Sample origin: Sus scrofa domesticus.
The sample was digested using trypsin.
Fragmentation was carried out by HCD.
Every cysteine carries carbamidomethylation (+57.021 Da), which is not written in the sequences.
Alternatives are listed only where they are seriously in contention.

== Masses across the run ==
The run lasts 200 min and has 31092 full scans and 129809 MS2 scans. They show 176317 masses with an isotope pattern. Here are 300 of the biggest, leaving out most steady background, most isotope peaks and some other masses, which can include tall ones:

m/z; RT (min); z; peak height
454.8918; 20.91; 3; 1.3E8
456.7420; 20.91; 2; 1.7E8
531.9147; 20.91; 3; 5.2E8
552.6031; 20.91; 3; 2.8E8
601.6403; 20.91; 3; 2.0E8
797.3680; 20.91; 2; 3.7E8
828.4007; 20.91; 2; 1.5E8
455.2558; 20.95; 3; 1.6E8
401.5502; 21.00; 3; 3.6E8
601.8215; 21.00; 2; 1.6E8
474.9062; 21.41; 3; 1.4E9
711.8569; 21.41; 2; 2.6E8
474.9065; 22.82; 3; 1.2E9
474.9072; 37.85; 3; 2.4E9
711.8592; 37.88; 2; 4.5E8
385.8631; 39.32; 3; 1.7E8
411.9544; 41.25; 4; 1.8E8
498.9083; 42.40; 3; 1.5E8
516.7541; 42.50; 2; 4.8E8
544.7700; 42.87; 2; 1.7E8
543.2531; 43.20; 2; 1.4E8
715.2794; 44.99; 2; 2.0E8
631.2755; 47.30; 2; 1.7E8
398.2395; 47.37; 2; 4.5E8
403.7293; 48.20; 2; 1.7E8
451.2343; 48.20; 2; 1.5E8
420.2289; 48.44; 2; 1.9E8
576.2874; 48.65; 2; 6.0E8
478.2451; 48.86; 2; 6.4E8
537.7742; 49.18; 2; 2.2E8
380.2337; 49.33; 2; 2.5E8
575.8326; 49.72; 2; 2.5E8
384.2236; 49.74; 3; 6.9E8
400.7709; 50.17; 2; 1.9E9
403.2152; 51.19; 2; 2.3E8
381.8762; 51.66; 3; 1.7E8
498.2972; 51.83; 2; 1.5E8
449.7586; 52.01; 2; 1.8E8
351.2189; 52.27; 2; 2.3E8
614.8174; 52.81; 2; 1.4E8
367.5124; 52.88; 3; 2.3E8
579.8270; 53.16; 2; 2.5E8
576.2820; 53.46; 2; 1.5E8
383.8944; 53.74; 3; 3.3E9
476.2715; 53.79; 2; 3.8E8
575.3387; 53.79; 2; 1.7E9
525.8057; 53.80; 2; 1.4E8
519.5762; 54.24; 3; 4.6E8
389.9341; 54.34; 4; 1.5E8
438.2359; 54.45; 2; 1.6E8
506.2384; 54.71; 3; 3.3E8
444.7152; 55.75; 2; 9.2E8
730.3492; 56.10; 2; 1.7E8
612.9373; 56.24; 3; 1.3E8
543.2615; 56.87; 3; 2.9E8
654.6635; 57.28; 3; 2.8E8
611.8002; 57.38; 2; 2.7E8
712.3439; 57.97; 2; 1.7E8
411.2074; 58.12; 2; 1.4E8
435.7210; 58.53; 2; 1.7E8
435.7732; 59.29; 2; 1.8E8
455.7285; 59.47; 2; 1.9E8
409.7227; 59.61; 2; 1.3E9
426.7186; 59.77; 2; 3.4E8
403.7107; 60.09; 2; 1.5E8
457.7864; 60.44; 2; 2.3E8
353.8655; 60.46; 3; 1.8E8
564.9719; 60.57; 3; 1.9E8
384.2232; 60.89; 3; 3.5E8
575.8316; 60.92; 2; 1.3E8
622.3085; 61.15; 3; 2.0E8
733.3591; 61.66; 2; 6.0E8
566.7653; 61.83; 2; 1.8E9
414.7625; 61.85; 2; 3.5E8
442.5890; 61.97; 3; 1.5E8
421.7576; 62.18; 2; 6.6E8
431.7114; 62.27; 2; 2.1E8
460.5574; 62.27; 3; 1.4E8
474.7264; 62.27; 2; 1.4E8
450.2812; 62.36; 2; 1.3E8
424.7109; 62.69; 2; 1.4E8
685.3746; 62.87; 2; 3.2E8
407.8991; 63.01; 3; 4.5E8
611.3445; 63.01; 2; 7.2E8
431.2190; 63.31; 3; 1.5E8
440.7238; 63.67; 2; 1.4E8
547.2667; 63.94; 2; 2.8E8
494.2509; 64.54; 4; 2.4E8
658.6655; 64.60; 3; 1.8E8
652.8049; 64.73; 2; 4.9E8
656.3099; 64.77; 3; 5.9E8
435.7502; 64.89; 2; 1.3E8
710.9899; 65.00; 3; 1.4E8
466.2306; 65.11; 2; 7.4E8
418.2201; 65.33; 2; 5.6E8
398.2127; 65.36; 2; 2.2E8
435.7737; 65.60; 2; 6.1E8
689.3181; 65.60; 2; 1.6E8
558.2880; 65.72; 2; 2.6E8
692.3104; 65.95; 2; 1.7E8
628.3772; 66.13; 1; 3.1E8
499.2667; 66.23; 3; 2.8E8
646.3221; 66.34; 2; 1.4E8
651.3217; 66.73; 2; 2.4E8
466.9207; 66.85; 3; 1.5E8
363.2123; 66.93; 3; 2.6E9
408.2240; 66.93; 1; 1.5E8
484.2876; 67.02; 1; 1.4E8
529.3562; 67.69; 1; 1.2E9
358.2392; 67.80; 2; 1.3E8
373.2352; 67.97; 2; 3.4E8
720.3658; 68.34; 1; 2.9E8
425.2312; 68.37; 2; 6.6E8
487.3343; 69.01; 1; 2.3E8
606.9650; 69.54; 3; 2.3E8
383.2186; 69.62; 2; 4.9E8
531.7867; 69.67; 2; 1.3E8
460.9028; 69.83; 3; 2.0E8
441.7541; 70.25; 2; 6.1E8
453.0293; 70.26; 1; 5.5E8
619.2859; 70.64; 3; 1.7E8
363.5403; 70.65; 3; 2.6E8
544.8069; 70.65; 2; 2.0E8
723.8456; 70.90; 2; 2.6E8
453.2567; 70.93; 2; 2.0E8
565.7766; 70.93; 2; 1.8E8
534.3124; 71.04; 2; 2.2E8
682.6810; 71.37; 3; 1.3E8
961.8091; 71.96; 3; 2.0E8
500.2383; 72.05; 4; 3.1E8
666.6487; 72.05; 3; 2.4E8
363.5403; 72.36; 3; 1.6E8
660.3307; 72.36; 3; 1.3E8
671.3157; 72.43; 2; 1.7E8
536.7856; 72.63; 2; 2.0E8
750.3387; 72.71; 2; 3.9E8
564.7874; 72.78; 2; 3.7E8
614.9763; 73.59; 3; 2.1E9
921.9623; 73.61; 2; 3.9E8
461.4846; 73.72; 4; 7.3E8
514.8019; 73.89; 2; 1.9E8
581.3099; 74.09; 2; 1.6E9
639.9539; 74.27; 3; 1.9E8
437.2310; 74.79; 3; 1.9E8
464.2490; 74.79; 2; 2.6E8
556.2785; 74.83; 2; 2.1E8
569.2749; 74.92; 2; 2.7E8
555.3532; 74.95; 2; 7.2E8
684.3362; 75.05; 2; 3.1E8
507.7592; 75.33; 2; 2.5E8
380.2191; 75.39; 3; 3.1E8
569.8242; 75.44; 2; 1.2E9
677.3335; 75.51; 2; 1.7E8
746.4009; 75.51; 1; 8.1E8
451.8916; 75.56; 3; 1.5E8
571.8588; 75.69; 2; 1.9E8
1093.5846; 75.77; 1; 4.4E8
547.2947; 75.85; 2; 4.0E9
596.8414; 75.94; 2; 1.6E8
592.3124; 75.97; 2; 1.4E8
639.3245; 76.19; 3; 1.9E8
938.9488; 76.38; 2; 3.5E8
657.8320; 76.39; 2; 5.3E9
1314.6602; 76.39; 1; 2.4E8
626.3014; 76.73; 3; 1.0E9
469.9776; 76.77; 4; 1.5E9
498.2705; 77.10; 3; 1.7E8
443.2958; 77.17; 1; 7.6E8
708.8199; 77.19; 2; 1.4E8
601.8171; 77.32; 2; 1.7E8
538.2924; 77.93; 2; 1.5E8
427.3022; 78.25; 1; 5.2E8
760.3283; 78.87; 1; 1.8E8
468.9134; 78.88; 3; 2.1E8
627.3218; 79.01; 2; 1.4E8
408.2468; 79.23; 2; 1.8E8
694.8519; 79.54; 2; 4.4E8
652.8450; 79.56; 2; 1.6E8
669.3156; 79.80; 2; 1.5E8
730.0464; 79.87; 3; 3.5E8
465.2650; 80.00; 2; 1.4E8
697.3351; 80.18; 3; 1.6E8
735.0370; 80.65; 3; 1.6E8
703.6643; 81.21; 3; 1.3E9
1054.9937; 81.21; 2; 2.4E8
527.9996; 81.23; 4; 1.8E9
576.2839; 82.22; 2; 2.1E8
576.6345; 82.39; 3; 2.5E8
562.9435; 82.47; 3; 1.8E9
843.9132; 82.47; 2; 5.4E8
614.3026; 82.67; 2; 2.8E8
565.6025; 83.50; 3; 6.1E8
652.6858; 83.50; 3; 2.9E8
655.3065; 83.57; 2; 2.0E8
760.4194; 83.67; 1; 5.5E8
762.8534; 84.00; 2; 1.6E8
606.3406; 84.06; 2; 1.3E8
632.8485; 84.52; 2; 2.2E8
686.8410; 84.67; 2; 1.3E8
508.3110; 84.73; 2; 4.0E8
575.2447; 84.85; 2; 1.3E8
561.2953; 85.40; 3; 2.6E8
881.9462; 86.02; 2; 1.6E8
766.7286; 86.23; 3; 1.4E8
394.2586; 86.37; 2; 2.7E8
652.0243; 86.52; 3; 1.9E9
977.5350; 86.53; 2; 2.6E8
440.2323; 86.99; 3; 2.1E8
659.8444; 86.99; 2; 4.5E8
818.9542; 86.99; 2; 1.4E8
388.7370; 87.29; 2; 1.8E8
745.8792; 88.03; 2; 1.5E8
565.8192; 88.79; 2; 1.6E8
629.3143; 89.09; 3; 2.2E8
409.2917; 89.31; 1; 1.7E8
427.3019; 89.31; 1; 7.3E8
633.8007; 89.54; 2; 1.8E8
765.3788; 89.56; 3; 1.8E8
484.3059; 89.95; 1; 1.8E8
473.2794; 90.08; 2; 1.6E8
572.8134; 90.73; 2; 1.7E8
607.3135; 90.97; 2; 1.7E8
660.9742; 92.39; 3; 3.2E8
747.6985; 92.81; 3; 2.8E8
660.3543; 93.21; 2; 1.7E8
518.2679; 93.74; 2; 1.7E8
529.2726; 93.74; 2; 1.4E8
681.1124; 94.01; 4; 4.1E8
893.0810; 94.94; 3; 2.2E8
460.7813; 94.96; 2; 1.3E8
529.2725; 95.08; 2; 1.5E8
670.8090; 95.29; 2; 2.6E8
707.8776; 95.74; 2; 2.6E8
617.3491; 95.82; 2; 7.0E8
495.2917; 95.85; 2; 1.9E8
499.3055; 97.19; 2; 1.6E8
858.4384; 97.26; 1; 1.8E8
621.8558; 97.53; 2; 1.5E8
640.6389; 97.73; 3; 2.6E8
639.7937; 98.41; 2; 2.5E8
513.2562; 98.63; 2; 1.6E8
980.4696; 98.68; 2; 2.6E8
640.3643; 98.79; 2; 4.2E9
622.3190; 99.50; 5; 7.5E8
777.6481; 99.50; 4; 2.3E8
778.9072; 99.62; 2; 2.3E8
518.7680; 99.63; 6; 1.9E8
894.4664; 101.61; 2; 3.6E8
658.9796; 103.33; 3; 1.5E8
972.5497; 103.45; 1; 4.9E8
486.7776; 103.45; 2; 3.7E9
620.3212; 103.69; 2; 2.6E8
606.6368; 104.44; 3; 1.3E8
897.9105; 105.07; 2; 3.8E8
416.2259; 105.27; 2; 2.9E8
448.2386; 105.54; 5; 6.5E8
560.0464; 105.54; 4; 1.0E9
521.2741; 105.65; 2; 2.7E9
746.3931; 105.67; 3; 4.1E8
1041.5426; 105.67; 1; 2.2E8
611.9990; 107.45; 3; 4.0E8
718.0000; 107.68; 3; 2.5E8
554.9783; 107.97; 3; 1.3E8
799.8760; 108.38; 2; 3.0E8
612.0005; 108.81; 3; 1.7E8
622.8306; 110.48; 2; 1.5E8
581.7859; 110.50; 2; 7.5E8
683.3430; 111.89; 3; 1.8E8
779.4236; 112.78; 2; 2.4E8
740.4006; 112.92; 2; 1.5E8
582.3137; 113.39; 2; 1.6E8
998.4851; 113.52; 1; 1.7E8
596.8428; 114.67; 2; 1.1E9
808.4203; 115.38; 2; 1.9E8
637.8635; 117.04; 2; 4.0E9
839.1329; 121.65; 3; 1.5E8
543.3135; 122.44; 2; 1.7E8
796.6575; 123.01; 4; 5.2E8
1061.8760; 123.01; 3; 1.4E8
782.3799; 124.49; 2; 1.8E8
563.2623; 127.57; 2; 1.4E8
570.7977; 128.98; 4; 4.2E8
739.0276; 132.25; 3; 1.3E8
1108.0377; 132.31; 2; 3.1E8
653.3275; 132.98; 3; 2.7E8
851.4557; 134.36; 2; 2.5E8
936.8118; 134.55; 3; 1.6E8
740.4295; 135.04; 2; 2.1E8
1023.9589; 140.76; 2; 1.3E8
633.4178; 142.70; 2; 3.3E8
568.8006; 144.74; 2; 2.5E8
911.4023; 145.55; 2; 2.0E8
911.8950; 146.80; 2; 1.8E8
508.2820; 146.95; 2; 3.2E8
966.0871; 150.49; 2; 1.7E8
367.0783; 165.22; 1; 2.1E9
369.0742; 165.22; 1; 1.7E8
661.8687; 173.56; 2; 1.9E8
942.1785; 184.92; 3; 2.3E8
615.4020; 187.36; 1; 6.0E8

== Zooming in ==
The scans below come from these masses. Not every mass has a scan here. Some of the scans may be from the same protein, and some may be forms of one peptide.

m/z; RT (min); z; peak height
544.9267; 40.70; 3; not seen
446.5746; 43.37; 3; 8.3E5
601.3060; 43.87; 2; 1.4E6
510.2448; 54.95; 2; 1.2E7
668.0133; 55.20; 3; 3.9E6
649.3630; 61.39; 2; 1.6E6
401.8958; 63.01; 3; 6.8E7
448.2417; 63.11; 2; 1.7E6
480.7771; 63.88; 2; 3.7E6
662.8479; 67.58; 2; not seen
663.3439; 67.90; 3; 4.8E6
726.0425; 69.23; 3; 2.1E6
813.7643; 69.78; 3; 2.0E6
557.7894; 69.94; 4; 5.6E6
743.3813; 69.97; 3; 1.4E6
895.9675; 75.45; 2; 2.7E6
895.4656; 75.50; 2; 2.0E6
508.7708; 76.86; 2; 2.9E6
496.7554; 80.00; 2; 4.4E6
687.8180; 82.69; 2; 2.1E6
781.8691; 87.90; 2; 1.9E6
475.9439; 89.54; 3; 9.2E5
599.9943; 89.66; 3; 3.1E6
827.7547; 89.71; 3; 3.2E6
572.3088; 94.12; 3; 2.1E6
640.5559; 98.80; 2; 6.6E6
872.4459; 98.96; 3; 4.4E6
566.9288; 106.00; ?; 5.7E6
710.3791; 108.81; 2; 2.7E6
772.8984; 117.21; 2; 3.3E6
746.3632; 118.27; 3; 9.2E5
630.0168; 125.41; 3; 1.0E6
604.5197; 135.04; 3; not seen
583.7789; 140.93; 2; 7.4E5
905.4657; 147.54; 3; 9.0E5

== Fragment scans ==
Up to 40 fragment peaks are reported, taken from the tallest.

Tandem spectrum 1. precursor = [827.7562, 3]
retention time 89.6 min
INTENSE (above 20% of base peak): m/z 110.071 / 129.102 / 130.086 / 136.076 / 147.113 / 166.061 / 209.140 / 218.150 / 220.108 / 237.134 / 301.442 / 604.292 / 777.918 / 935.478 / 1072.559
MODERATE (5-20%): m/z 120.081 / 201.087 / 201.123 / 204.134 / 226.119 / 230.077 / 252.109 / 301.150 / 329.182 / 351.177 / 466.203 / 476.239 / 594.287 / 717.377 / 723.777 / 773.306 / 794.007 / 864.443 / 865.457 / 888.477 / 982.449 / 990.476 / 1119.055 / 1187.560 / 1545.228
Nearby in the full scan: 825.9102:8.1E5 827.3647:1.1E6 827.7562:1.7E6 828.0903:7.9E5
Fragment matches: y1-H2O (129.102) | y1 (147.113) | y11 (1072.559) | immonium Y (136.076) | y1-NH3 (130.086) | y17++ (865.457) | AEK internal (329.182) | y22++ (1119.055) | y9 (888.477) | b4 (301.150) | b3-H2O (226.119) | b9 (864.443) | y2 (204.134)
First choice: SGVGLSSYLSAEKEPSPQTSASLGK at M+1
Confidence: high
Close rivals: none
Protein: Specifically androgen-regulated gene protein (A0A8D0YJP7)

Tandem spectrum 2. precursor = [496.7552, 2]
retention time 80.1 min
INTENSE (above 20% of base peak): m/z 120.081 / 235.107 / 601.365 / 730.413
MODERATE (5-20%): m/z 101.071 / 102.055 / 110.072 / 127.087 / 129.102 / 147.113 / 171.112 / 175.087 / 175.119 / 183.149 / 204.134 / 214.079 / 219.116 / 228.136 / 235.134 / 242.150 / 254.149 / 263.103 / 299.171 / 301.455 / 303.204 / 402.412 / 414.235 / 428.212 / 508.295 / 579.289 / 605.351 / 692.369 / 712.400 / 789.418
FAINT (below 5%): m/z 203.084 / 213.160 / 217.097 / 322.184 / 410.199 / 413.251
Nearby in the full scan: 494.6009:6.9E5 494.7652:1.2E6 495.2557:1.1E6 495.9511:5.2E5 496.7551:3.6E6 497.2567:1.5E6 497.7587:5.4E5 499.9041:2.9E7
Fragment matches: a2 (235.107) | immonium F (120.081) | y6 (601.365) | y7 (730.413) | y2 (204.134) | GIQ internal (299.171) | y3 (303.204) | b2 (263.103) | y1-H2O (129.102) | y4-NH3 (414.235) | GI internal (171.112) | IQ internal (242.150) | QV internal (228.136) | immonium Q (101.071) | y1 (147.113) | immonium E (102.055) | EGIQ internal (428.212) | y7-H2O (712.400) | y4-H2O (413.251)
First choice: DFEGIQVGK
Confidence: very high
Close rivals: none
Protein: Specifically androgen-regulated gene protein (A0A8D0YJP7)

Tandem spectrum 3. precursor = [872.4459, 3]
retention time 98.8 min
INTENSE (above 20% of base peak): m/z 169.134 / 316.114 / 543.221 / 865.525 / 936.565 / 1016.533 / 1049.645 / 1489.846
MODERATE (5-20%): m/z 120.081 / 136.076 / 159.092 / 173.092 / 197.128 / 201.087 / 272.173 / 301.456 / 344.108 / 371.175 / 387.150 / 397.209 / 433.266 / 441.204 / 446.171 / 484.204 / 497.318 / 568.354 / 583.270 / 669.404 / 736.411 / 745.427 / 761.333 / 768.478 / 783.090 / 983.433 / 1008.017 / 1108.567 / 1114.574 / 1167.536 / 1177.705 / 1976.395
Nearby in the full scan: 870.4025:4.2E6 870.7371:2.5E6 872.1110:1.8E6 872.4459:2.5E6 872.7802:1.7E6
Fragment matches: y8 (865.525) | y19++ (1016.533) | b3 (316.114) | PSWGD internal (543.221) | y9 (936.565) | PV-CO internal (169.134) | y14 (1489.846) | y10 (1049.645) | b2 (201.087) | y14++ (745.427) | b4 (387.150) | y4 (497.318) | y8++ (433.266) | b6 (583.270) | a2 (173.092) | b5 (484.204) | PV internal (197.128) | y19-NH3++ (1008.017) | y11 (1177.705) | immonium W (159.092) | y6 (669.404) | y5 (568.354) | y2 (272.173) | y7 (768.478)
First choice: AEDAPVPSWGDPNTQLAPVTAPKPR at M+1
Confidence: very high
Close rivals: none
Protein: Specifically androgen-regulated gene protein (A0A8D0YJP7)

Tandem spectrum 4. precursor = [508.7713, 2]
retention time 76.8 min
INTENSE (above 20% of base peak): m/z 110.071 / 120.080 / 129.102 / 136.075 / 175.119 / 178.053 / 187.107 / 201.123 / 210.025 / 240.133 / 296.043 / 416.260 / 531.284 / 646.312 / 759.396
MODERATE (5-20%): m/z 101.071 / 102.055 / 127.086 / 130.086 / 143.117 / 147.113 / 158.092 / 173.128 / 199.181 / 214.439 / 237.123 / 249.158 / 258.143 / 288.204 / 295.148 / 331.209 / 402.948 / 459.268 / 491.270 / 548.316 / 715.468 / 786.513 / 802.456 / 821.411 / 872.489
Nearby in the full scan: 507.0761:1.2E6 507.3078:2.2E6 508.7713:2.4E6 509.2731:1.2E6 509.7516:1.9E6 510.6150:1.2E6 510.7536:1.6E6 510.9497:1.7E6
Fragment matches: y6 (759.396) | y5 (646.312) | y1 (175.119) | y4 (531.284) | b3-H2O (240.133) | y3 (416.260) | y2 (288.204) | b3 (258.143) | immonium Q (101.071) | y7 (872.489) | y1-NH3 (158.092)
First choice: GSILDDQLR
Confidence: very high
Close rivals: none
Protein: Sad1 and UNC84 domain containing 2 (SUN2, A0A0B8RT38)

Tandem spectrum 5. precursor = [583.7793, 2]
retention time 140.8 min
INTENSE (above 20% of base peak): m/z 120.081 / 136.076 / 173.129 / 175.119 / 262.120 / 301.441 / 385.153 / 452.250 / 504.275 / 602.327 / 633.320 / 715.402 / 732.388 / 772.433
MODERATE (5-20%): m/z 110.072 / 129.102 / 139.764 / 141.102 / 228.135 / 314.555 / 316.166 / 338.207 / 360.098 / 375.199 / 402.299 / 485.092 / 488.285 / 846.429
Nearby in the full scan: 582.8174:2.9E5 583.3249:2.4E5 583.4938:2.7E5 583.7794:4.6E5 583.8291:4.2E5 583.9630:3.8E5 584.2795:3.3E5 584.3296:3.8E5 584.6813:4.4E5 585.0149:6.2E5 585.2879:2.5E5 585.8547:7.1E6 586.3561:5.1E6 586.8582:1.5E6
Fragment matches: immonium F (120.081) | y5 (633.320) | y4 (504.275) | y6 (732.388) | y1 (175.119) | y7 (846.429)
First choice: (ac)-MFNVESLER
Confidence: very high
Close rivals: none
Protein: Protein Hook homolog 3 (HOOK3, A0A287AUQ4)

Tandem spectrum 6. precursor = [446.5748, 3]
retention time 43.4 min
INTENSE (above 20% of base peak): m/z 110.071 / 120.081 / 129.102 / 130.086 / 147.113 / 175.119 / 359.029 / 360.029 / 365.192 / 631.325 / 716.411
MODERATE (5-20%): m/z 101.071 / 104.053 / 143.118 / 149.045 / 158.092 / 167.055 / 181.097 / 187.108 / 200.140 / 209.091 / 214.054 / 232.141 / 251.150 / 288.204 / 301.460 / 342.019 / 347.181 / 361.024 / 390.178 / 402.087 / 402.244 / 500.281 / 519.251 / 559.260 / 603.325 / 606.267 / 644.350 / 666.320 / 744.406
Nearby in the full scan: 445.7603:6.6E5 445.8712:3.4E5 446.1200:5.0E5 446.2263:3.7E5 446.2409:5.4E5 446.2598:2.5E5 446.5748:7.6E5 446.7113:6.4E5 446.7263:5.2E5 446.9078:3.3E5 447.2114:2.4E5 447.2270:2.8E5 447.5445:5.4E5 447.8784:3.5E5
Fragment matches: y1 (175.119) | immonium H (110.071) | b3 (365.192) | y10-NH3++ (603.325) | y3 (402.244) | y5 (644.350) | y2 (288.204) | a2 (200.140) | b6++ (347.181) | y1-NH3 (158.092) | immonium Q (101.071)
First choice: NIHISQNQNLR at M+1
Confidence: very high
Close rivals: none
Protein: Specifically androgen-regulated gene protein (A0A8D0YJP7)

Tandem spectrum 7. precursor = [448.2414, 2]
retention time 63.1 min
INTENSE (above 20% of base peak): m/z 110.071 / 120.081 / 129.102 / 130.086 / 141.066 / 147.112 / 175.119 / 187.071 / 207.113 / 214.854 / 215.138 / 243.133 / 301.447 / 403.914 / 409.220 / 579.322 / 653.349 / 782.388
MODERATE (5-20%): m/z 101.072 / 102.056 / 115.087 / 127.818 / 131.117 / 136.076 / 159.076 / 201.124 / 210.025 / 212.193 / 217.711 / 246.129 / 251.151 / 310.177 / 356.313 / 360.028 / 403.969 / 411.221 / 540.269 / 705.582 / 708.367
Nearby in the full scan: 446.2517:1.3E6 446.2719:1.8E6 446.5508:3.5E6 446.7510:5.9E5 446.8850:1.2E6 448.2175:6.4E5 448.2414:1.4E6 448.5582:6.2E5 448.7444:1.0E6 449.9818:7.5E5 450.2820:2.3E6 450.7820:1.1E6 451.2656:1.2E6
Fragment matches: y1-H2O (129.102) | a2 (215.138) | y1 (147.112) | y5 (653.349) | b2 (243.133) | y1-NH3 (130.086) | y6 (782.388) | immonium Y (136.076) | y3 (411.221) | immonium E (102.056) | y2 (310.177) | y4 (540.269)
First choice: IELETYK
Confidence: high
Close rivals: none
Protein: Coiled-coil domain containing 6 (CCDC6, A0A4X1U3T9)

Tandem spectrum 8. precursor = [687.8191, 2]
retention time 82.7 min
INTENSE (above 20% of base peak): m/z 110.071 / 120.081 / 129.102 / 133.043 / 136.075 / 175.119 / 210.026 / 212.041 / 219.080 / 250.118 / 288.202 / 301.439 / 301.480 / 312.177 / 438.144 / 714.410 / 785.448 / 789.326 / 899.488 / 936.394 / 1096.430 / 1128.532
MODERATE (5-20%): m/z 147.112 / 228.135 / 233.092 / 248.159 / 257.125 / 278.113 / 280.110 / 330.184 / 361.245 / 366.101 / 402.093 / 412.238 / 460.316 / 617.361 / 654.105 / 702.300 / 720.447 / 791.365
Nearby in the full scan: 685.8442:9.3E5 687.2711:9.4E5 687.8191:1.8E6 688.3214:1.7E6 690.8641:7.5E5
Fragment matches: y6 (714.410) | y1 (175.119) | a2 (219.080) | y7 (785.448) | y8 (899.488) | y2 (288.202) | y5 (617.361)
First choice: DMNDNAPSIEIR
Confidence: very high
Close rivals: none
Protein: Protocadherin 1 (PCDH1, A0A8D0W3W5)

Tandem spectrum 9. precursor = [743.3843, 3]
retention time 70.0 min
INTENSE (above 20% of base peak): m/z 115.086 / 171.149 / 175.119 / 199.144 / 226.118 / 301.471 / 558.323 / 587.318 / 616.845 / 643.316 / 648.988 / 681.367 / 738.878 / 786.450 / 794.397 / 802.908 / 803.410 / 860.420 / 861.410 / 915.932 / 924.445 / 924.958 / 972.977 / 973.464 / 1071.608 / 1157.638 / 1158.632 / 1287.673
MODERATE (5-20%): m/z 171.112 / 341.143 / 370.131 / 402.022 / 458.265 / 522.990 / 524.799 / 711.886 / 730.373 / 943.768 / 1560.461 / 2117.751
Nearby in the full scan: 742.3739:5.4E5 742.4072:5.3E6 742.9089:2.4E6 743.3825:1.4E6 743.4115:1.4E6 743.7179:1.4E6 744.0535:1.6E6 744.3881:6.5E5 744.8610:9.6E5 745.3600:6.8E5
Fragment matches: y11++ (616.845) | y15++ (860.420) | y12++ (681.367) | y17+++ (648.988) | y17++ (972.977) | y14++ isotope (803.410) | PQ internal (226.118) | y13++ (738.878) | y14++ (802.908) | y16++ (924.445) | y1 (175.119) | y14-NH3++ (794.397) | y16-NH3++ (915.932) | b2 (171.112) | PQD internal (341.143) | y9++ (524.799)
First choice: LGLPQDQDEPSPHLSRPSVR
Confidence: very high
Close rivals: none
Protein: Specifically androgen-regulated gene protein (A0A8D0YJP7)

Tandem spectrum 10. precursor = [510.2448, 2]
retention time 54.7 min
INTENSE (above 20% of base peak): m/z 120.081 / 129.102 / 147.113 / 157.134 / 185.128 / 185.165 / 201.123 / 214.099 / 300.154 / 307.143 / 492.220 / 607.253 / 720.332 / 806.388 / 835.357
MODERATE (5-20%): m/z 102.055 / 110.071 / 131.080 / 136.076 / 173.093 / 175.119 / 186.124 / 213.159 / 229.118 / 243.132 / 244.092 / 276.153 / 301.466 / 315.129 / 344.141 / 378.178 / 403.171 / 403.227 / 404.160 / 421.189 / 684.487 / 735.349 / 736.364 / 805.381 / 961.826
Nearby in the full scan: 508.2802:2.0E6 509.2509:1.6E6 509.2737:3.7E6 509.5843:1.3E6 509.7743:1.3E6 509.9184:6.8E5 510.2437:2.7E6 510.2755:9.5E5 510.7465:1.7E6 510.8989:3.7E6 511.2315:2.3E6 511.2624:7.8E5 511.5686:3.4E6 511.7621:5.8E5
Fragment matches: a2 (157.134) | y7 (835.357) | y1-H2O (129.102) | y5 (607.253) | y4 (492.220) | y2 (307.143) | b2 (185.128) | y1 (147.113) | LD-CO internal (201.123) | b3 (300.154) | y6 (720.332) | y3 (421.189) | LD internal (229.118) | y3-NH3 (404.160)
First choice: ALDLDANCK
Confidence: very high
Close rivals: none
Protein: Stress-induced-phosphoprotein 1 (STIP1, A0A0B8RZ32)

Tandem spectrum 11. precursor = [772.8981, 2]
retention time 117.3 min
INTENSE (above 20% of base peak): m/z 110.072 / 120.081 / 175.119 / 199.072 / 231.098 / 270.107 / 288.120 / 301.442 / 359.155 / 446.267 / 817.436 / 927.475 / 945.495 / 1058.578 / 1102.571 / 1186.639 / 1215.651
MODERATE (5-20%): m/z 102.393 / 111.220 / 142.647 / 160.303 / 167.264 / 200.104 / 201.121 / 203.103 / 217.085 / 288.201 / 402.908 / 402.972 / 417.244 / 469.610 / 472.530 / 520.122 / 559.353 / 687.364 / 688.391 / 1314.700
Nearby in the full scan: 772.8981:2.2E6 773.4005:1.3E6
Fragment matches: y8 (945.495) | y9 (1058.578) | b3-H2O (270.107) | b3 (288.120) | y7 (817.436) | y1 (175.119) | b2-H2O (199.072) | y10 (1186.639) | y8-H2O (927.475) | y4 (446.267) | b4 (359.155) | y5 (559.353) | AQ internal (200.104) | b2 (217.085) | y6 (688.391) | y2 (288.201)
First choice: DTAAQIQEELGTLR
Confidence: very high
Close rivals: none
Protein: Sad1 and UNC84 domain containing 2 (SUN2, A0A0B8RT38)

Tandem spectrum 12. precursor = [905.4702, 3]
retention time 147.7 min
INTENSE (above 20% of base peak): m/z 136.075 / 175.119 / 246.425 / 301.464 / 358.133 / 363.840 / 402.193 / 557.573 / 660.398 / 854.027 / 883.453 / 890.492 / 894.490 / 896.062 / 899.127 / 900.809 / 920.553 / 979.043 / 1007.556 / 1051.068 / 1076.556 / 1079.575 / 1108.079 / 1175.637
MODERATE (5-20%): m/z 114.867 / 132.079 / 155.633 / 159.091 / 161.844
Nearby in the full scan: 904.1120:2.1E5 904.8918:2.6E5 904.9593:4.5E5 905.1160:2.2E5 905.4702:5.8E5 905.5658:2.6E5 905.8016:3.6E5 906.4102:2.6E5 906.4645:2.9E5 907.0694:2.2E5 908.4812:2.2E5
Fragment matches: y22++ (1108.079) | y19++ (1007.556) | prec-H2O+++ (899.127) | y1 (175.119) | y21++ (1079.575) | y20++ (1051.068) | y18++ (979.043)
First choice: QGAGGQGGSGGLSQEDTLALLEGLVSRR at M+1
Confidence: low
Close rivals: none
Protein: Sad1 and UNC84 domain containing 2 (SUN2, A0A0B8RT38), if the peptide is right

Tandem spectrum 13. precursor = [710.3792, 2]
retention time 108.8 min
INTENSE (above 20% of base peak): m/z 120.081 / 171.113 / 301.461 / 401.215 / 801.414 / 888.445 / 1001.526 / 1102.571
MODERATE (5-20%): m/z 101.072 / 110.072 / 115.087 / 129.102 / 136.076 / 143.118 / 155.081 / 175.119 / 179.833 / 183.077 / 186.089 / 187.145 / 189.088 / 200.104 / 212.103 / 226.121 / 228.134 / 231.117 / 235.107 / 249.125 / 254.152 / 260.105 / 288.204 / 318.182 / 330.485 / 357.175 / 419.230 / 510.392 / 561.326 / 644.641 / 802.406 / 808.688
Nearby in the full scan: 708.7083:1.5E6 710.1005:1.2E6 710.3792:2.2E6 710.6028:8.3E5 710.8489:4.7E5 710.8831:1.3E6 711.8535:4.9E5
Fragment matches: y8 (888.445) | y7 (801.414) | immonium F (120.081) | y9 (1001.526) | y7++ (401.215) | y10 (1102.571) | b2 (171.113) | y1 (175.119) | b4 (419.230) | a2 (143.118) | y2 (288.204) | FT internal (249.125) | b3 (318.182)
First choice: GLFTISPETGEIR
Confidence: very high
Close rivals: none
Protein: Protocadherin 1 (PCDH1, A0A8D0W3W5)

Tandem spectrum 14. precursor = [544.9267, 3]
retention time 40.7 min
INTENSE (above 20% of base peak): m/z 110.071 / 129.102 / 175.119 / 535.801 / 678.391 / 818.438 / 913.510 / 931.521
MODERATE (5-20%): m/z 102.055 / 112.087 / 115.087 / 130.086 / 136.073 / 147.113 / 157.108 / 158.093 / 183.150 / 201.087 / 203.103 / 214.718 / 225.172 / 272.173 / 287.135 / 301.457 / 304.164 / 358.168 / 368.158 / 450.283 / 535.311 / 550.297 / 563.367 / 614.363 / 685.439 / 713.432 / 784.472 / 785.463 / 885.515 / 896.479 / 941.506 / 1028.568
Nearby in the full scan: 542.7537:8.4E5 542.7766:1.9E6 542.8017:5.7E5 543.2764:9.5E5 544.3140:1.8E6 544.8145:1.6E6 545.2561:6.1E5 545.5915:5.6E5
Fragment matches: y1-H2O (129.102) | y5 (678.391) | immonium H (110.071) | y3 (450.283) | y4 (563.367) | immonium E (102.055) | y1 (147.113) | b3 (368.158) | a2 (203.103) | immonium R-NH3 (112.087) | y1-NH3 (130.086)
First choice: TEHQQDSEDLFRK
Confidence: high
Close rivals: none
Protein: Sad1 and UNC84 domain containing 2 (SUN2, A0A0B8RT38)
Likely interfering peptide: RISAVSVAER [z=2] - y1 (175.119) | y2 (304.164) | b6 (614.363) | b7 (713.432) | b8 (784.472) | y8 (818.438) | b9 (913.510) | y9 (931.521)

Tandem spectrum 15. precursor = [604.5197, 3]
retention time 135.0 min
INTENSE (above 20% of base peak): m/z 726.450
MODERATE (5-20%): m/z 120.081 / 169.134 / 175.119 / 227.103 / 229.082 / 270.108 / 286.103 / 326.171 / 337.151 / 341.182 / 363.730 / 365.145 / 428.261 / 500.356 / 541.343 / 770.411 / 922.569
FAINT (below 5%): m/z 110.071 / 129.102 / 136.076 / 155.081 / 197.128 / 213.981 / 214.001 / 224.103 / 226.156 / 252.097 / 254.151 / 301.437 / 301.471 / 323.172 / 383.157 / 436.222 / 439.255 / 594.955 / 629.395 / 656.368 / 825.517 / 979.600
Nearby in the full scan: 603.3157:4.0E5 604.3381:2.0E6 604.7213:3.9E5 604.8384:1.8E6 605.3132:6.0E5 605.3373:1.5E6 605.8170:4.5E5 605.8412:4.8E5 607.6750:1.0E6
Fragment matches: no assignments
First choice: no reliable match

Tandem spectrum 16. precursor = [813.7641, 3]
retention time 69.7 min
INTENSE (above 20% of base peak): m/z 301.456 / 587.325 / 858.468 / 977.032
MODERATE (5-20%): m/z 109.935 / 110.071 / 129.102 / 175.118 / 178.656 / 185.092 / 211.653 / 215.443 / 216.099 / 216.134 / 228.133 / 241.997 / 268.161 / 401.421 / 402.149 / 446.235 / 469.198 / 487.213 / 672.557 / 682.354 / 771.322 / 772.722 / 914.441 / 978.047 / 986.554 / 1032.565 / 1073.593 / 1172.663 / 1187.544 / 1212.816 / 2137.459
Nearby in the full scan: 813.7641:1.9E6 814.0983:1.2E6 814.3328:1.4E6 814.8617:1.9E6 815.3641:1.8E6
Fragment matches: y8 (858.468) | y20++ (977.032) | y10 (1073.593) | y11 (1172.663) | b5 (487.213) | GAV internal (228.133) | y1 (175.118) | y4 (446.235) | b5-H2O (469.198) | y9 (986.554) | b2 (185.092)
First choice: SPSSQPAVSQAGAVVSKPTTLPSSR
Confidence: high
Close rivals: none
Protein: NADH:ubiquinone oxidoreductase core subunit S7 (NDUFS7, A0A8D1ELJ5)

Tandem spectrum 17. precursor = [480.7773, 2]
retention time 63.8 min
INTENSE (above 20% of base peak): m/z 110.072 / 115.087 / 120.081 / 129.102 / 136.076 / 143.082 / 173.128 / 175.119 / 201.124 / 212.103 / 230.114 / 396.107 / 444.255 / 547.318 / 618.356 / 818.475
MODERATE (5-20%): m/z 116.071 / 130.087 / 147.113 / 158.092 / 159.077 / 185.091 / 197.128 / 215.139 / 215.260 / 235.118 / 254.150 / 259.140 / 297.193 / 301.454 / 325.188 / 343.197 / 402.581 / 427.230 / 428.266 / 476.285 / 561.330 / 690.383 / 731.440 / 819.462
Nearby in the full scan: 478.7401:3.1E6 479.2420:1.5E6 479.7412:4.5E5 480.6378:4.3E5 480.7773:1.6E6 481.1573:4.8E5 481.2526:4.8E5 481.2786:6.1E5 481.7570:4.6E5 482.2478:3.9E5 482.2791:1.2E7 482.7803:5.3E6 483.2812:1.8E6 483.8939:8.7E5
Fragment matches: y6 (618.356) | y5 (547.318) | y8 (818.475) | y1 (175.119) | a2 (115.087) | SL-CO internal (173.128) | b3-H2O (212.103) | b2 (143.082) | SL internal (201.124) | b3 (230.114) | y4 (476.285) | y7 (731.440) | LT-H2O internal (197.128) | b4-H2O (325.188) | AS internal (159.077) | LT internal (215.139) | b4 (343.197) | y1-NH3 (158.092) | y2-NH3 (259.140)
First choice: AASLAASLTR
Confidence: very high
Close rivals: none
Protein: Sad1 and UNC84 domain containing 2 (SUN2, A0A0B8RT38)

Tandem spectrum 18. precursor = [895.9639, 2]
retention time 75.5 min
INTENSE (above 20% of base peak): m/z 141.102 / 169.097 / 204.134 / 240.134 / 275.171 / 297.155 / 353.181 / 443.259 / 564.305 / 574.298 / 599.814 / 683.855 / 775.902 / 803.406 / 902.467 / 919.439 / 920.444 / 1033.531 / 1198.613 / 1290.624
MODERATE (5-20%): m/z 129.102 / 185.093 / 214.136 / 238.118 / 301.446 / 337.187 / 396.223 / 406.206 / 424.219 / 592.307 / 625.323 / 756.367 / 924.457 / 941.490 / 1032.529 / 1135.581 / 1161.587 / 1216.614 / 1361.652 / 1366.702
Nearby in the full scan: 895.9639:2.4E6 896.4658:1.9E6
Fragment matches: y5 (443.259) | b2 (169.097) | y13 (1198.613) | b3 (240.134) | y13++ (599.814) | y17++ (775.902) | y3 (275.171) | PAPS internal (353.181) | y9 (803.406) | a2 (141.102) | y15++ (683.855) | y2 (204.134) | PAQ internal (297.155) | y6 (574.298) | y10 (902.467) | a5 (396.223) | y15 (1366.702) | PS internal (185.093) | b7 (592.307) | b5 (424.219) | y1-H2O (129.102) | b14 (1216.614) | b5-H2O (406.206) | b4 (337.187)
First choice: APAPSPAPAQVSAAMPAAGK at M+1
Confidence: very high
Close rivals: none
Protein: Specifically androgen-regulated gene protein (A0A8D0YJP7)

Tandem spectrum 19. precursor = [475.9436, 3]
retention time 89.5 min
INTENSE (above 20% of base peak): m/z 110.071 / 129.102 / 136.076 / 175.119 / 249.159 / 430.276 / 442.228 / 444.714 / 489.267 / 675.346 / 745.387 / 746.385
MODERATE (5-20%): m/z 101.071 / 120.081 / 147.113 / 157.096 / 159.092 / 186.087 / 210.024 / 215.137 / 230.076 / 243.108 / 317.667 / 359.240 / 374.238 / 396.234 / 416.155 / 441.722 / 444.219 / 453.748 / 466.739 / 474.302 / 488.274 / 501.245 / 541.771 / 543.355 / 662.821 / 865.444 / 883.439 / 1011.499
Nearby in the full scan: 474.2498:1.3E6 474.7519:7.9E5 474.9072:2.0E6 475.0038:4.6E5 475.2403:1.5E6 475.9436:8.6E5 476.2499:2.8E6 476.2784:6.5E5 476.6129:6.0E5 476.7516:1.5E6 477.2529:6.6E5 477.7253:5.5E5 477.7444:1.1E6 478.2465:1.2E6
Fragment matches: y1 (175.119) | y4 (430.276) | b8++ (442.228) | y5 (543.355) | b8-H2O (865.444) | y3 (359.240) | immonium Q (101.071) | a2 (215.137)
First choice: ELGRLEGQLAALR
Confidence: high
Close rivals: none
Protein: Sad1 and UNC84 domain containing 2 (SUN2, A0A0B8RT38)

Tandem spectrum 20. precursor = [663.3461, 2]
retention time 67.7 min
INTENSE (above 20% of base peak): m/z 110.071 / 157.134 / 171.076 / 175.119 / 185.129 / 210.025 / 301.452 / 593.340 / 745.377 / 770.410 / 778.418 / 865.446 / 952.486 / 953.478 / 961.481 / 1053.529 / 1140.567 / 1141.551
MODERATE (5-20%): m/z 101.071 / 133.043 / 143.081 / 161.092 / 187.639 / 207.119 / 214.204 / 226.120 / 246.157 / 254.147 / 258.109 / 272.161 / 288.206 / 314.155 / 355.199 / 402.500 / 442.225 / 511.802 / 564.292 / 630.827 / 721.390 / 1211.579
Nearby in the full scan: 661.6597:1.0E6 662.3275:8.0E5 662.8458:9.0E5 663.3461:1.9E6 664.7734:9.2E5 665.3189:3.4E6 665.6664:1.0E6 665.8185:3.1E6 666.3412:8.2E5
Fragment matches: y9 (952.486) | y8 (865.446) | b2 (185.129) | y1 (175.119) | y11 (1140.567) | y7 (778.418) | a2 (157.134) | y5 (593.340) | y10 (1053.529) | y12 (1211.579) | y2 (246.157) | y6 (721.390) | b5-H2O (442.225) | b3 (272.161) | b4-H2O (355.199) | b3-H2O (254.147) | immonium Q (101.071)
First choice: LASTSSGQSFLAR at M+1
Confidence: very high
Close rivals: none
Protein: Protein Hook homolog 3 (HOOK3, A0A287AUQ4)

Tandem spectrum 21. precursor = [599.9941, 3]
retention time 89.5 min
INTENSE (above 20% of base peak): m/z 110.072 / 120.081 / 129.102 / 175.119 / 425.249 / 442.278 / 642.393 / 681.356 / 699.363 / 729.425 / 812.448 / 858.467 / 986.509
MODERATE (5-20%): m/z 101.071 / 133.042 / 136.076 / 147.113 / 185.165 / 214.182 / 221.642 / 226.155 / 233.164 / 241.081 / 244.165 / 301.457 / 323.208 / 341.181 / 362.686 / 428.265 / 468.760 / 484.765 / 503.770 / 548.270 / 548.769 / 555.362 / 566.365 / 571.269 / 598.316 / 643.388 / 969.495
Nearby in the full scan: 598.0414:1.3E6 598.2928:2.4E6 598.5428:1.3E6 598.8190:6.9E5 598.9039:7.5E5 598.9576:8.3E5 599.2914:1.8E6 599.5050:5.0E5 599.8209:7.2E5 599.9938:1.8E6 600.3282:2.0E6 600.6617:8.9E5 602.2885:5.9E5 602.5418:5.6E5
Fragment matches: y4 (442.278) | y7 (729.425) | y8 (858.467) | b7 (699.363) | y1 (175.119) | y6 (642.393) | b7-H2O (681.356) | y4-NH3 (425.249) | b8 (812.448) | b6 (598.316) | b3 (341.181) | immonium Q (101.071) | y4++ (221.642) | b2 (226.155) | y5 (555.362) | PDSGLT internal (571.269) | y9-NH3 (969.495) | y9-H2O++ (484.765)
First choice: KPDSGLTLQESSIPGLR
Confidence: very high
Close rivals: none
Protein: Specifically androgen-regulated gene protein (A0A8D0YJP7)

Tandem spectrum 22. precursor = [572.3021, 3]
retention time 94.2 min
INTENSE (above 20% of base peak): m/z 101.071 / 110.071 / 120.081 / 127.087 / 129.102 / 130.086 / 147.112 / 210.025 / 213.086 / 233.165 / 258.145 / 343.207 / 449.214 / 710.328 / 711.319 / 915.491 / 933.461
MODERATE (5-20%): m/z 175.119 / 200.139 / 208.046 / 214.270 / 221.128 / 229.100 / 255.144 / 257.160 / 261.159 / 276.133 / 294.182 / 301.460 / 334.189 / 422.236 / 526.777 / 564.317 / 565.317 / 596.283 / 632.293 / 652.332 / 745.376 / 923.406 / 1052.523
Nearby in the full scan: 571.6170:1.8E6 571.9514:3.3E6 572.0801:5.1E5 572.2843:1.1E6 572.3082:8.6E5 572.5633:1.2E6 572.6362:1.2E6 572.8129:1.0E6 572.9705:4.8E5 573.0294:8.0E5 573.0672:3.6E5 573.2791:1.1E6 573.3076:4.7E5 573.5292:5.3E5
Fragment matches: immonium F (120.081) | y9 (915.491) | a2 (233.165) | immonium H (110.071) | y3 (343.207) | b2 (261.159) | y2-NH3 (255.144) | y6 (632.293) | y1 (175.119) | y7 (745.376) | y10++ (526.777)
First choice: IFVMATHGLLSSDAPR
Confidence: high
Close rivals: none
Protein: Sodium/mannose cotransporter SLC5A10 (PRPSAP2, A0A8D1QV13)

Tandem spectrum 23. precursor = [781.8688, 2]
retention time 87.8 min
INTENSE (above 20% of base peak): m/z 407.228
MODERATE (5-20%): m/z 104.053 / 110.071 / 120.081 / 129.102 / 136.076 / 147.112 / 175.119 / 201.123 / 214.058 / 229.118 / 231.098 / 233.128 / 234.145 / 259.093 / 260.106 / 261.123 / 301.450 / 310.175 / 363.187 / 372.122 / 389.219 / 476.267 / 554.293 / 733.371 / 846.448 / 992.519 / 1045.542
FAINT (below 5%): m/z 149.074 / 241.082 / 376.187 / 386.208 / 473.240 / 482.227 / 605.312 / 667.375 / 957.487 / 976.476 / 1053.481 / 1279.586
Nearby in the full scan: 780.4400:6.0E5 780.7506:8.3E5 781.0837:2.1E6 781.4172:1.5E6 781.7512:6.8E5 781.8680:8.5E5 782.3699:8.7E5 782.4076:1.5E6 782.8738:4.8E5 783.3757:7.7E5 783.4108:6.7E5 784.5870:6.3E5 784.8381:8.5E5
Fragment matches: y9 (1045.542) | b2 (259.093) | y1 (147.112) | y1-H2O (129.102) | y2 (234.145) | y7 (846.448) | immonium M (104.053) | y6 (733.371) | a2 (231.098) | y4 (476.267) | b3-H2O (372.122) | y3 (363.187) | y8-NH3 (957.487) | y5 (605.312) | b2-H2O (241.082)
First choice: EEMQAQLQELESK
Confidence: very high
Close rivals: none
Protein: Sad1 and UNC84 domain containing 2 (SUN2, A0A0B8RT38)

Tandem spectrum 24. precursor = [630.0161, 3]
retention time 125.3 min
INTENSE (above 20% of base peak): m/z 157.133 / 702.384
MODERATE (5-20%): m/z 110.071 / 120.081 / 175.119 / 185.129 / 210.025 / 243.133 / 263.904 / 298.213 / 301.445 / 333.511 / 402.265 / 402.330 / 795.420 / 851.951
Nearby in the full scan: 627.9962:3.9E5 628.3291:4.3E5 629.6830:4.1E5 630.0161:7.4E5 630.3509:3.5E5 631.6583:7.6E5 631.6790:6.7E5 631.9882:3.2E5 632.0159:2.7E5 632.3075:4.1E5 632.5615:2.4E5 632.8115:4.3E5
Fragment matches: y11++ (702.384) | a2 (157.133) | b2 (185.129) | y14++ (851.951) | y1 (175.119) | y13++ (795.420) | b3 (298.213) | EL internal (243.133)
First choice: ALLADPSYRELIEQLR at M+1
Confidence: high
Close rivals: none
Protein: Stress-induced-phosphoprotein 1 (STIP1, A0A0B8RZ32)

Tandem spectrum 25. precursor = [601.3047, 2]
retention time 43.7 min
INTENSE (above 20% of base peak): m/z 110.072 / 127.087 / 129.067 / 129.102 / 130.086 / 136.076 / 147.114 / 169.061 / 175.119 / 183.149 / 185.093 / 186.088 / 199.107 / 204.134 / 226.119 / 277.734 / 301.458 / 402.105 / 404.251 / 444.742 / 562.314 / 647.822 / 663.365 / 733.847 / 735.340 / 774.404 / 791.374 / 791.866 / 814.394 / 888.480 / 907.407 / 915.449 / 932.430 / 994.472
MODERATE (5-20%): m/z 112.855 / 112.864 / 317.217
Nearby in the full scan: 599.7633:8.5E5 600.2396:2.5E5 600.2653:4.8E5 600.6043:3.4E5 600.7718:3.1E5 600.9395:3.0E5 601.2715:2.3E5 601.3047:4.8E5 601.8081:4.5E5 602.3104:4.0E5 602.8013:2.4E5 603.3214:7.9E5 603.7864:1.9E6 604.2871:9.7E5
Fragment matches: y7 (663.365) | y1-H2O (129.102) | y2 (204.134) | y9++ (444.742) | y8-NH3 (774.404) | y1-NH3 (130.086) | y9 (888.480) | y1 (147.114) | y6 (562.314) | a2 (199.107) | y4 (404.251) | y3 (317.217)
First choice: EPSPQTSASLGK
Confidence: very high
Close rivals: none
Protein: Specifically androgen-regulated gene protein (A0A8D0YJP7)

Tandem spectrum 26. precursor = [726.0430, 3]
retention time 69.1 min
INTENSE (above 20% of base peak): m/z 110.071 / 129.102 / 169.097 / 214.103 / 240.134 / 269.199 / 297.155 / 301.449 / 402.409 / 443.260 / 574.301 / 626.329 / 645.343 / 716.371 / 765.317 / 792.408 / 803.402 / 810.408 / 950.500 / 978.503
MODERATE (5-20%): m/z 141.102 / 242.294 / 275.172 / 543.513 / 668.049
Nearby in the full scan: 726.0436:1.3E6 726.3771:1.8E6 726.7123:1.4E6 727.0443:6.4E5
Fragment matches: y5 (443.260) | PAQ internal (297.155) | a10 (950.500) | b10 (978.503) | y9 (803.402) | b6 (626.329) | b8 (810.408) | AP internal (169.097) | y1-H2O (129.102) | y7 (645.343) | y8 (716.371) | b8-H2O (792.408) | APA internal (240.134) | y6 (574.301) | y3 (275.172) | AP-CO internal (141.102)
First choice: ETRAPAPSPAPAQVSAAMPAAGK
Confidence: high
Close rivals: none
Protein: Specifically androgen-regulated gene protein (A0A8D0YJP7)

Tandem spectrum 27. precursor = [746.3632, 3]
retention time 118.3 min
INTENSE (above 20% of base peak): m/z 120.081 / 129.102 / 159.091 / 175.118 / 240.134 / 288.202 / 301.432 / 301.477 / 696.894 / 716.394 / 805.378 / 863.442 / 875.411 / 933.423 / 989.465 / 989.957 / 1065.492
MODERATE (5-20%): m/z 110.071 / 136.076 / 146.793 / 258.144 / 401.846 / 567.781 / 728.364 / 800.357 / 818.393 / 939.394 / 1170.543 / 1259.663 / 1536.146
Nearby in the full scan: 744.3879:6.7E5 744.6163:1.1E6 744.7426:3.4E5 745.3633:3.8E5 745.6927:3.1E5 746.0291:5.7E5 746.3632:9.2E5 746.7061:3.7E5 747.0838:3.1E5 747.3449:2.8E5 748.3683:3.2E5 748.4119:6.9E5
Fragment matches: y2 (288.202) | y8 (1065.492) | b3-H2O (240.134) | y16++ (989.465) | immonium W (159.091) | y6 (805.378) | y1 (175.118) | y14++ (875.411) | b3 (258.144) | immonium Y (136.076)
First choice: GSILDDQLRGDPYWSEDLR at M+2
Confidence: moderate
Close rivals: GSILDDQ(deam)LRGDPYWSEDLR at M+1 - very low
Protein: Sad1 and UNC84 domain containing 2 (SUN2, A0A0B8RT38)

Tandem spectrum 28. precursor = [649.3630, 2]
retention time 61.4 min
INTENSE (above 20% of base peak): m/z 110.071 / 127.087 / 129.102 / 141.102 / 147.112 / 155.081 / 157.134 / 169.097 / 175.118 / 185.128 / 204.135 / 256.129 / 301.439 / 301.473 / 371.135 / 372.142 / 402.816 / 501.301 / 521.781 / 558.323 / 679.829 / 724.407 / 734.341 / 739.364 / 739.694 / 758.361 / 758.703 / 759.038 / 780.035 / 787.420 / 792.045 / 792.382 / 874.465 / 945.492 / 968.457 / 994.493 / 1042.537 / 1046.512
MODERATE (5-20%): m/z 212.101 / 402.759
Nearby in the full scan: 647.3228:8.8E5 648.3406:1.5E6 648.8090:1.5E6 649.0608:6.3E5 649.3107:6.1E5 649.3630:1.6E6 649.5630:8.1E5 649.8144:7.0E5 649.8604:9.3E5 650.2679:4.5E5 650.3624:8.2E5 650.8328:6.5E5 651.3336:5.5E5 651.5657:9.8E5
Fragment matches: b2 (185.128) | y9 (874.465) | a2 (157.134) | y11++ (521.781) | y11 (1042.537) | y6 (558.323) | y1-H2O (129.102) | y10 (945.492) | y8 (787.420) | y2 (204.135) | y1 (147.112) | y5 (501.301) | PAS internal (256.129)
First choice: ALAPASTQGPSLGK
Confidence: high
Close rivals: none
Protein: Specifically androgen-regulated gene protein (A0A8D0YJP7)

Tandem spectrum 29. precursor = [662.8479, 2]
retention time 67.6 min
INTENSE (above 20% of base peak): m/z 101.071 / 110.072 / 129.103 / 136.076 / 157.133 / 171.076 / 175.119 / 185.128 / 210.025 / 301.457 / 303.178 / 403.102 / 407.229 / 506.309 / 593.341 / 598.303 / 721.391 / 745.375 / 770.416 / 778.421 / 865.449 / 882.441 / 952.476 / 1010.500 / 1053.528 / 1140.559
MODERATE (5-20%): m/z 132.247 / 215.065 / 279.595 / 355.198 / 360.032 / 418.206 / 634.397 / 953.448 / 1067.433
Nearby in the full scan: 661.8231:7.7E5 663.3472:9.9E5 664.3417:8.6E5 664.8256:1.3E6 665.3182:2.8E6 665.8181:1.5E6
Fragment matches: y8 (865.449) | y1 (175.119) | y9 (952.476) | a2 (157.133) | y11 (1140.559) | b2 (185.128) | y7 (778.421) | y10 (1053.528) | y5 (593.341) | y6 (721.391) | y4 (506.309) | immonium Q (101.071) | b4-H2O (355.198)
First choice: LASTSSGQSFLAR
Confidence: very high
Close rivals: none
Protein: Protein Hook homolog 3 (HOOK3, A0A287AUQ4)

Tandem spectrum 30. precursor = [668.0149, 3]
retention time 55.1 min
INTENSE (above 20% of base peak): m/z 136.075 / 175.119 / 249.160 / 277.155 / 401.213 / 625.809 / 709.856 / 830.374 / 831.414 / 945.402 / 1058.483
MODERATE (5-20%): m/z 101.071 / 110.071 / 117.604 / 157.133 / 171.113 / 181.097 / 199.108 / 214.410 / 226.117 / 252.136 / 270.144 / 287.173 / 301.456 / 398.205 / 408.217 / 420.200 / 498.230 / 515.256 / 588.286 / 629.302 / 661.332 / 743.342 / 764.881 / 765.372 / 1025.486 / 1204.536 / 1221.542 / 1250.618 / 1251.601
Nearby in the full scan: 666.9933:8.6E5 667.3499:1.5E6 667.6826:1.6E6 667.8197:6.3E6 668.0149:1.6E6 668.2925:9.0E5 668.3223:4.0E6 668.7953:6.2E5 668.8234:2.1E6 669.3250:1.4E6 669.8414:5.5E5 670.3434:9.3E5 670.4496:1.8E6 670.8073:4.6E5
Fragment matches: y11++ (625.809) | y7 (831.414) | y1 (175.119) | y13++ (709.856) | y14-NH3++ (765.372) | a2 (157.133) | y9 (1025.486) | PQGH internal (420.200) | y11 (1250.618) | PTA-H2O internal (252.136) | PTAQ internal (398.205) | y14-H2O++ (764.881) | y12++ (661.332) | immonium Q (101.071) | PTA internal (270.144) | immonium H (110.071) | PAPQGH internal (588.286)
First choice: ALPTAQPAPQGHPEETTVR at M+2
Confidence: high
Close rivals: none
Protein: Specifically androgen-regulated gene protein (A0A8D0YJP7)

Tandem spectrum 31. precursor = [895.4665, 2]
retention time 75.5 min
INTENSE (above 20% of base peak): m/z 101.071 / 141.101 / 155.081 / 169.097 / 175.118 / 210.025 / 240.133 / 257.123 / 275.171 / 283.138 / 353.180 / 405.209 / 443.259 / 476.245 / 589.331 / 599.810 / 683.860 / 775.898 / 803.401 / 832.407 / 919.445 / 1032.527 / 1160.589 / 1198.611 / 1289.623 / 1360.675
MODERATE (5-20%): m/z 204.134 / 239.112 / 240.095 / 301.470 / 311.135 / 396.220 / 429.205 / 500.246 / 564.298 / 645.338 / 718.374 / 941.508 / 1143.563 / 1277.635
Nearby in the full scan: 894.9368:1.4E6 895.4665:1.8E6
Relative to scan 26, this peptide measures about 386.19 Da lighter. The peaks in common include scan 26's y3, y5, y7 and y9. Shifted by that mass: that scan's b6 to 240.133 (b3 here).
Fragment matches: y5 (443.259) | y13 (1198.611) | b2 (169.097) | immonium Q (101.071) | y15++ (683.860) | PAPS internal (353.180) | y17++ (775.898) | y13++ (599.810) | b3 (240.133) | y9 (803.401) | y3 (275.171) | a2 (141.101) | PAQV internal (396.220) | y16-H2O++ (718.374) | y2 (204.134) | y7 (645.338)
First choice: APAPSPAPAQVSAAMPAAGK
Confidence: high
Close rivals: none
Protein: Specifically androgen-regulated gene protein (A0A8D0YJP7)
Likely interfering peptide: ATQQAEQLSNELATER [z=2] - y1 (175.118) | y3 (405.209) | b4 (429.205) | y4 (476.245) | b5 (500.246) | y5 (589.331) | y8 (919.445) | y9 (1032.527) | y10 (1160.589) | y11 (1289.623)

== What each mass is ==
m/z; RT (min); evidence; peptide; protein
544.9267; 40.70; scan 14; TEHQQDSEDLFRK; SUN2
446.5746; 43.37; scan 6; NIHISQNQNLR at M+1; Specifically androgen-regulated gene protein (A0A8D0YJP7)
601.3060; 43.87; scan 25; EPSPQTSASLGK; Specifically androgen-regulated gene protein (A0A8D0YJP7)
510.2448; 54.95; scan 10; ALDLDANCK; STIP1
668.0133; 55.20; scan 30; ALPTAQPAPQGHPEETTVR at M+2; Specifically androgen-regulated gene protein (A0A8D0YJP7)
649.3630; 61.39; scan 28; ALAPASTQGPSLGK; Specifically androgen-regulated gene protein (A0A8D0YJP7)
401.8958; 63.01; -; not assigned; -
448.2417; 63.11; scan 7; IELETYK; CCDC6
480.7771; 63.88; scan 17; AASLAASLTR; SUN2
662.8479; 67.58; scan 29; LASTSSGQSFLAR; HOOK3
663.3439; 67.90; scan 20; LASTSSGQSFLAR at M+1; HOOK3
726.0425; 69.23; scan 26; ETRAPAPSPAPAQVSAAMPAAGK; Specifically androgen-regulated gene protein (A0A8D0YJP7)
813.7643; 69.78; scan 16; SPSSQPAVSQAGAVVSKPTTLPSSR; NDUFS7
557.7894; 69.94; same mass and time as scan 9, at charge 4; LGLPQDQDEPSPHLSRPSVR; Specifically androgen-regulated gene protein (A0A8D0YJP7)
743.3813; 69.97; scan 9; LGLPQDQDEPSPHLSRPSVR; Specifically androgen-regulated gene protein (A0A8D0YJP7)
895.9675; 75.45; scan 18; APAPSPAPAQVSAAMPAAGK at M+1; Specifically androgen-regulated gene protein (A0A8D0YJP7)
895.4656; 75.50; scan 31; APAPSPAPAQVSAAMPAAGK; Specifically androgen-regulated gene protein (A0A8D0YJP7)
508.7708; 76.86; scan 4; GSILDDQLR; SUN2
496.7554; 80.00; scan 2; DFEGIQVGK; Specifically androgen-regulated gene protein (A0A8D0YJP7)
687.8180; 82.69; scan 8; DMNDNAPSIEIR; PCDH1
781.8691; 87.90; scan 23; EEMQAQLQELESK; SUN2
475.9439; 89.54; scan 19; ELGRLEGQLAALR; SUN2
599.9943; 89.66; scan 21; KPDSGLTLQESSIPGLR; Specifically androgen-regulated gene protein (A0A8D0YJP7)
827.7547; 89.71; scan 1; SGVGLSSYLSAEKEPSPQTSASLGK at M+1; Specifically androgen-regulated gene protein (A0A8D0YJP7)
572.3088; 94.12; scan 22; IFVMATHGLLSSDAPR; PRPSAP2
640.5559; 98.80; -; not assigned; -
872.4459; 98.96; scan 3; AEDAPVPSWGDPNTQLAPVTAPKPR at M+1; Specifically androgen-regulated gene protein (A0A8D0YJP7)
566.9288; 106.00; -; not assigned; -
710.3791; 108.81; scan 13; GLFTISPETGEIR; PCDH1
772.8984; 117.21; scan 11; DTAAQIQEELGTLR; SUN2
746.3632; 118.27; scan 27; GSILDDQLRGDPYWSEDLR at M+2 (uncertain); SUN2
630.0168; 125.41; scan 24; ALLADPSYRELIEQLR at M+1; STIP1
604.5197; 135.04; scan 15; not assigned; -
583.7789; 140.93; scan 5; (ac)-MFNVESLER; HOOK3
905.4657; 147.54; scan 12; QGAGGQGGSGGLSQEDTLALLEGLVSRR at M+1 (uncertain); SUN2, if the peptide is right

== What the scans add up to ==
- Scans 1, 2, 3, 6, 9, 18, 21, 25, 26, 28, 30 and 31: 11 peptides of Specifically androgen-regulated gene protein (A0A8D0YJP7). These scans cover residues 85-103, 137-147, 276-300, 355-374, 377-413, 462-478, 490-514 and 541-549 of its 604 residues.
- Scans 4, 11, 14, 17, 19, 23 and 27: 7 peptides of Sad1 and UNC84 domain containing 2 (SUN2, A0A0B8RT38). These scans cover residues 85-113, 363-389, 423-435 and 492-504 of its 730 residues. Scan 12 may belong here too.
- Scans 5, 20 and 29: 2 peptides of Protein Hook homolog 3 (HOOK3, A0A287AUQ4). These scans cover residues 1-9 and 685-697 of its 786 residues.
- Scans 8 and 13: 2 peptides of Protocadherin 1 (PCDH1, A0A8D0W3W5). These scans cover residues 556-567 and 730-742 of its 1414 residues.
- Scans 10 and 24: 2 peptides of Stress-induced-phosphoprotein 1 (STIP1, A0A0B8RZ32). These scans cover residues 145-160 and 454-462 of its 543 residues.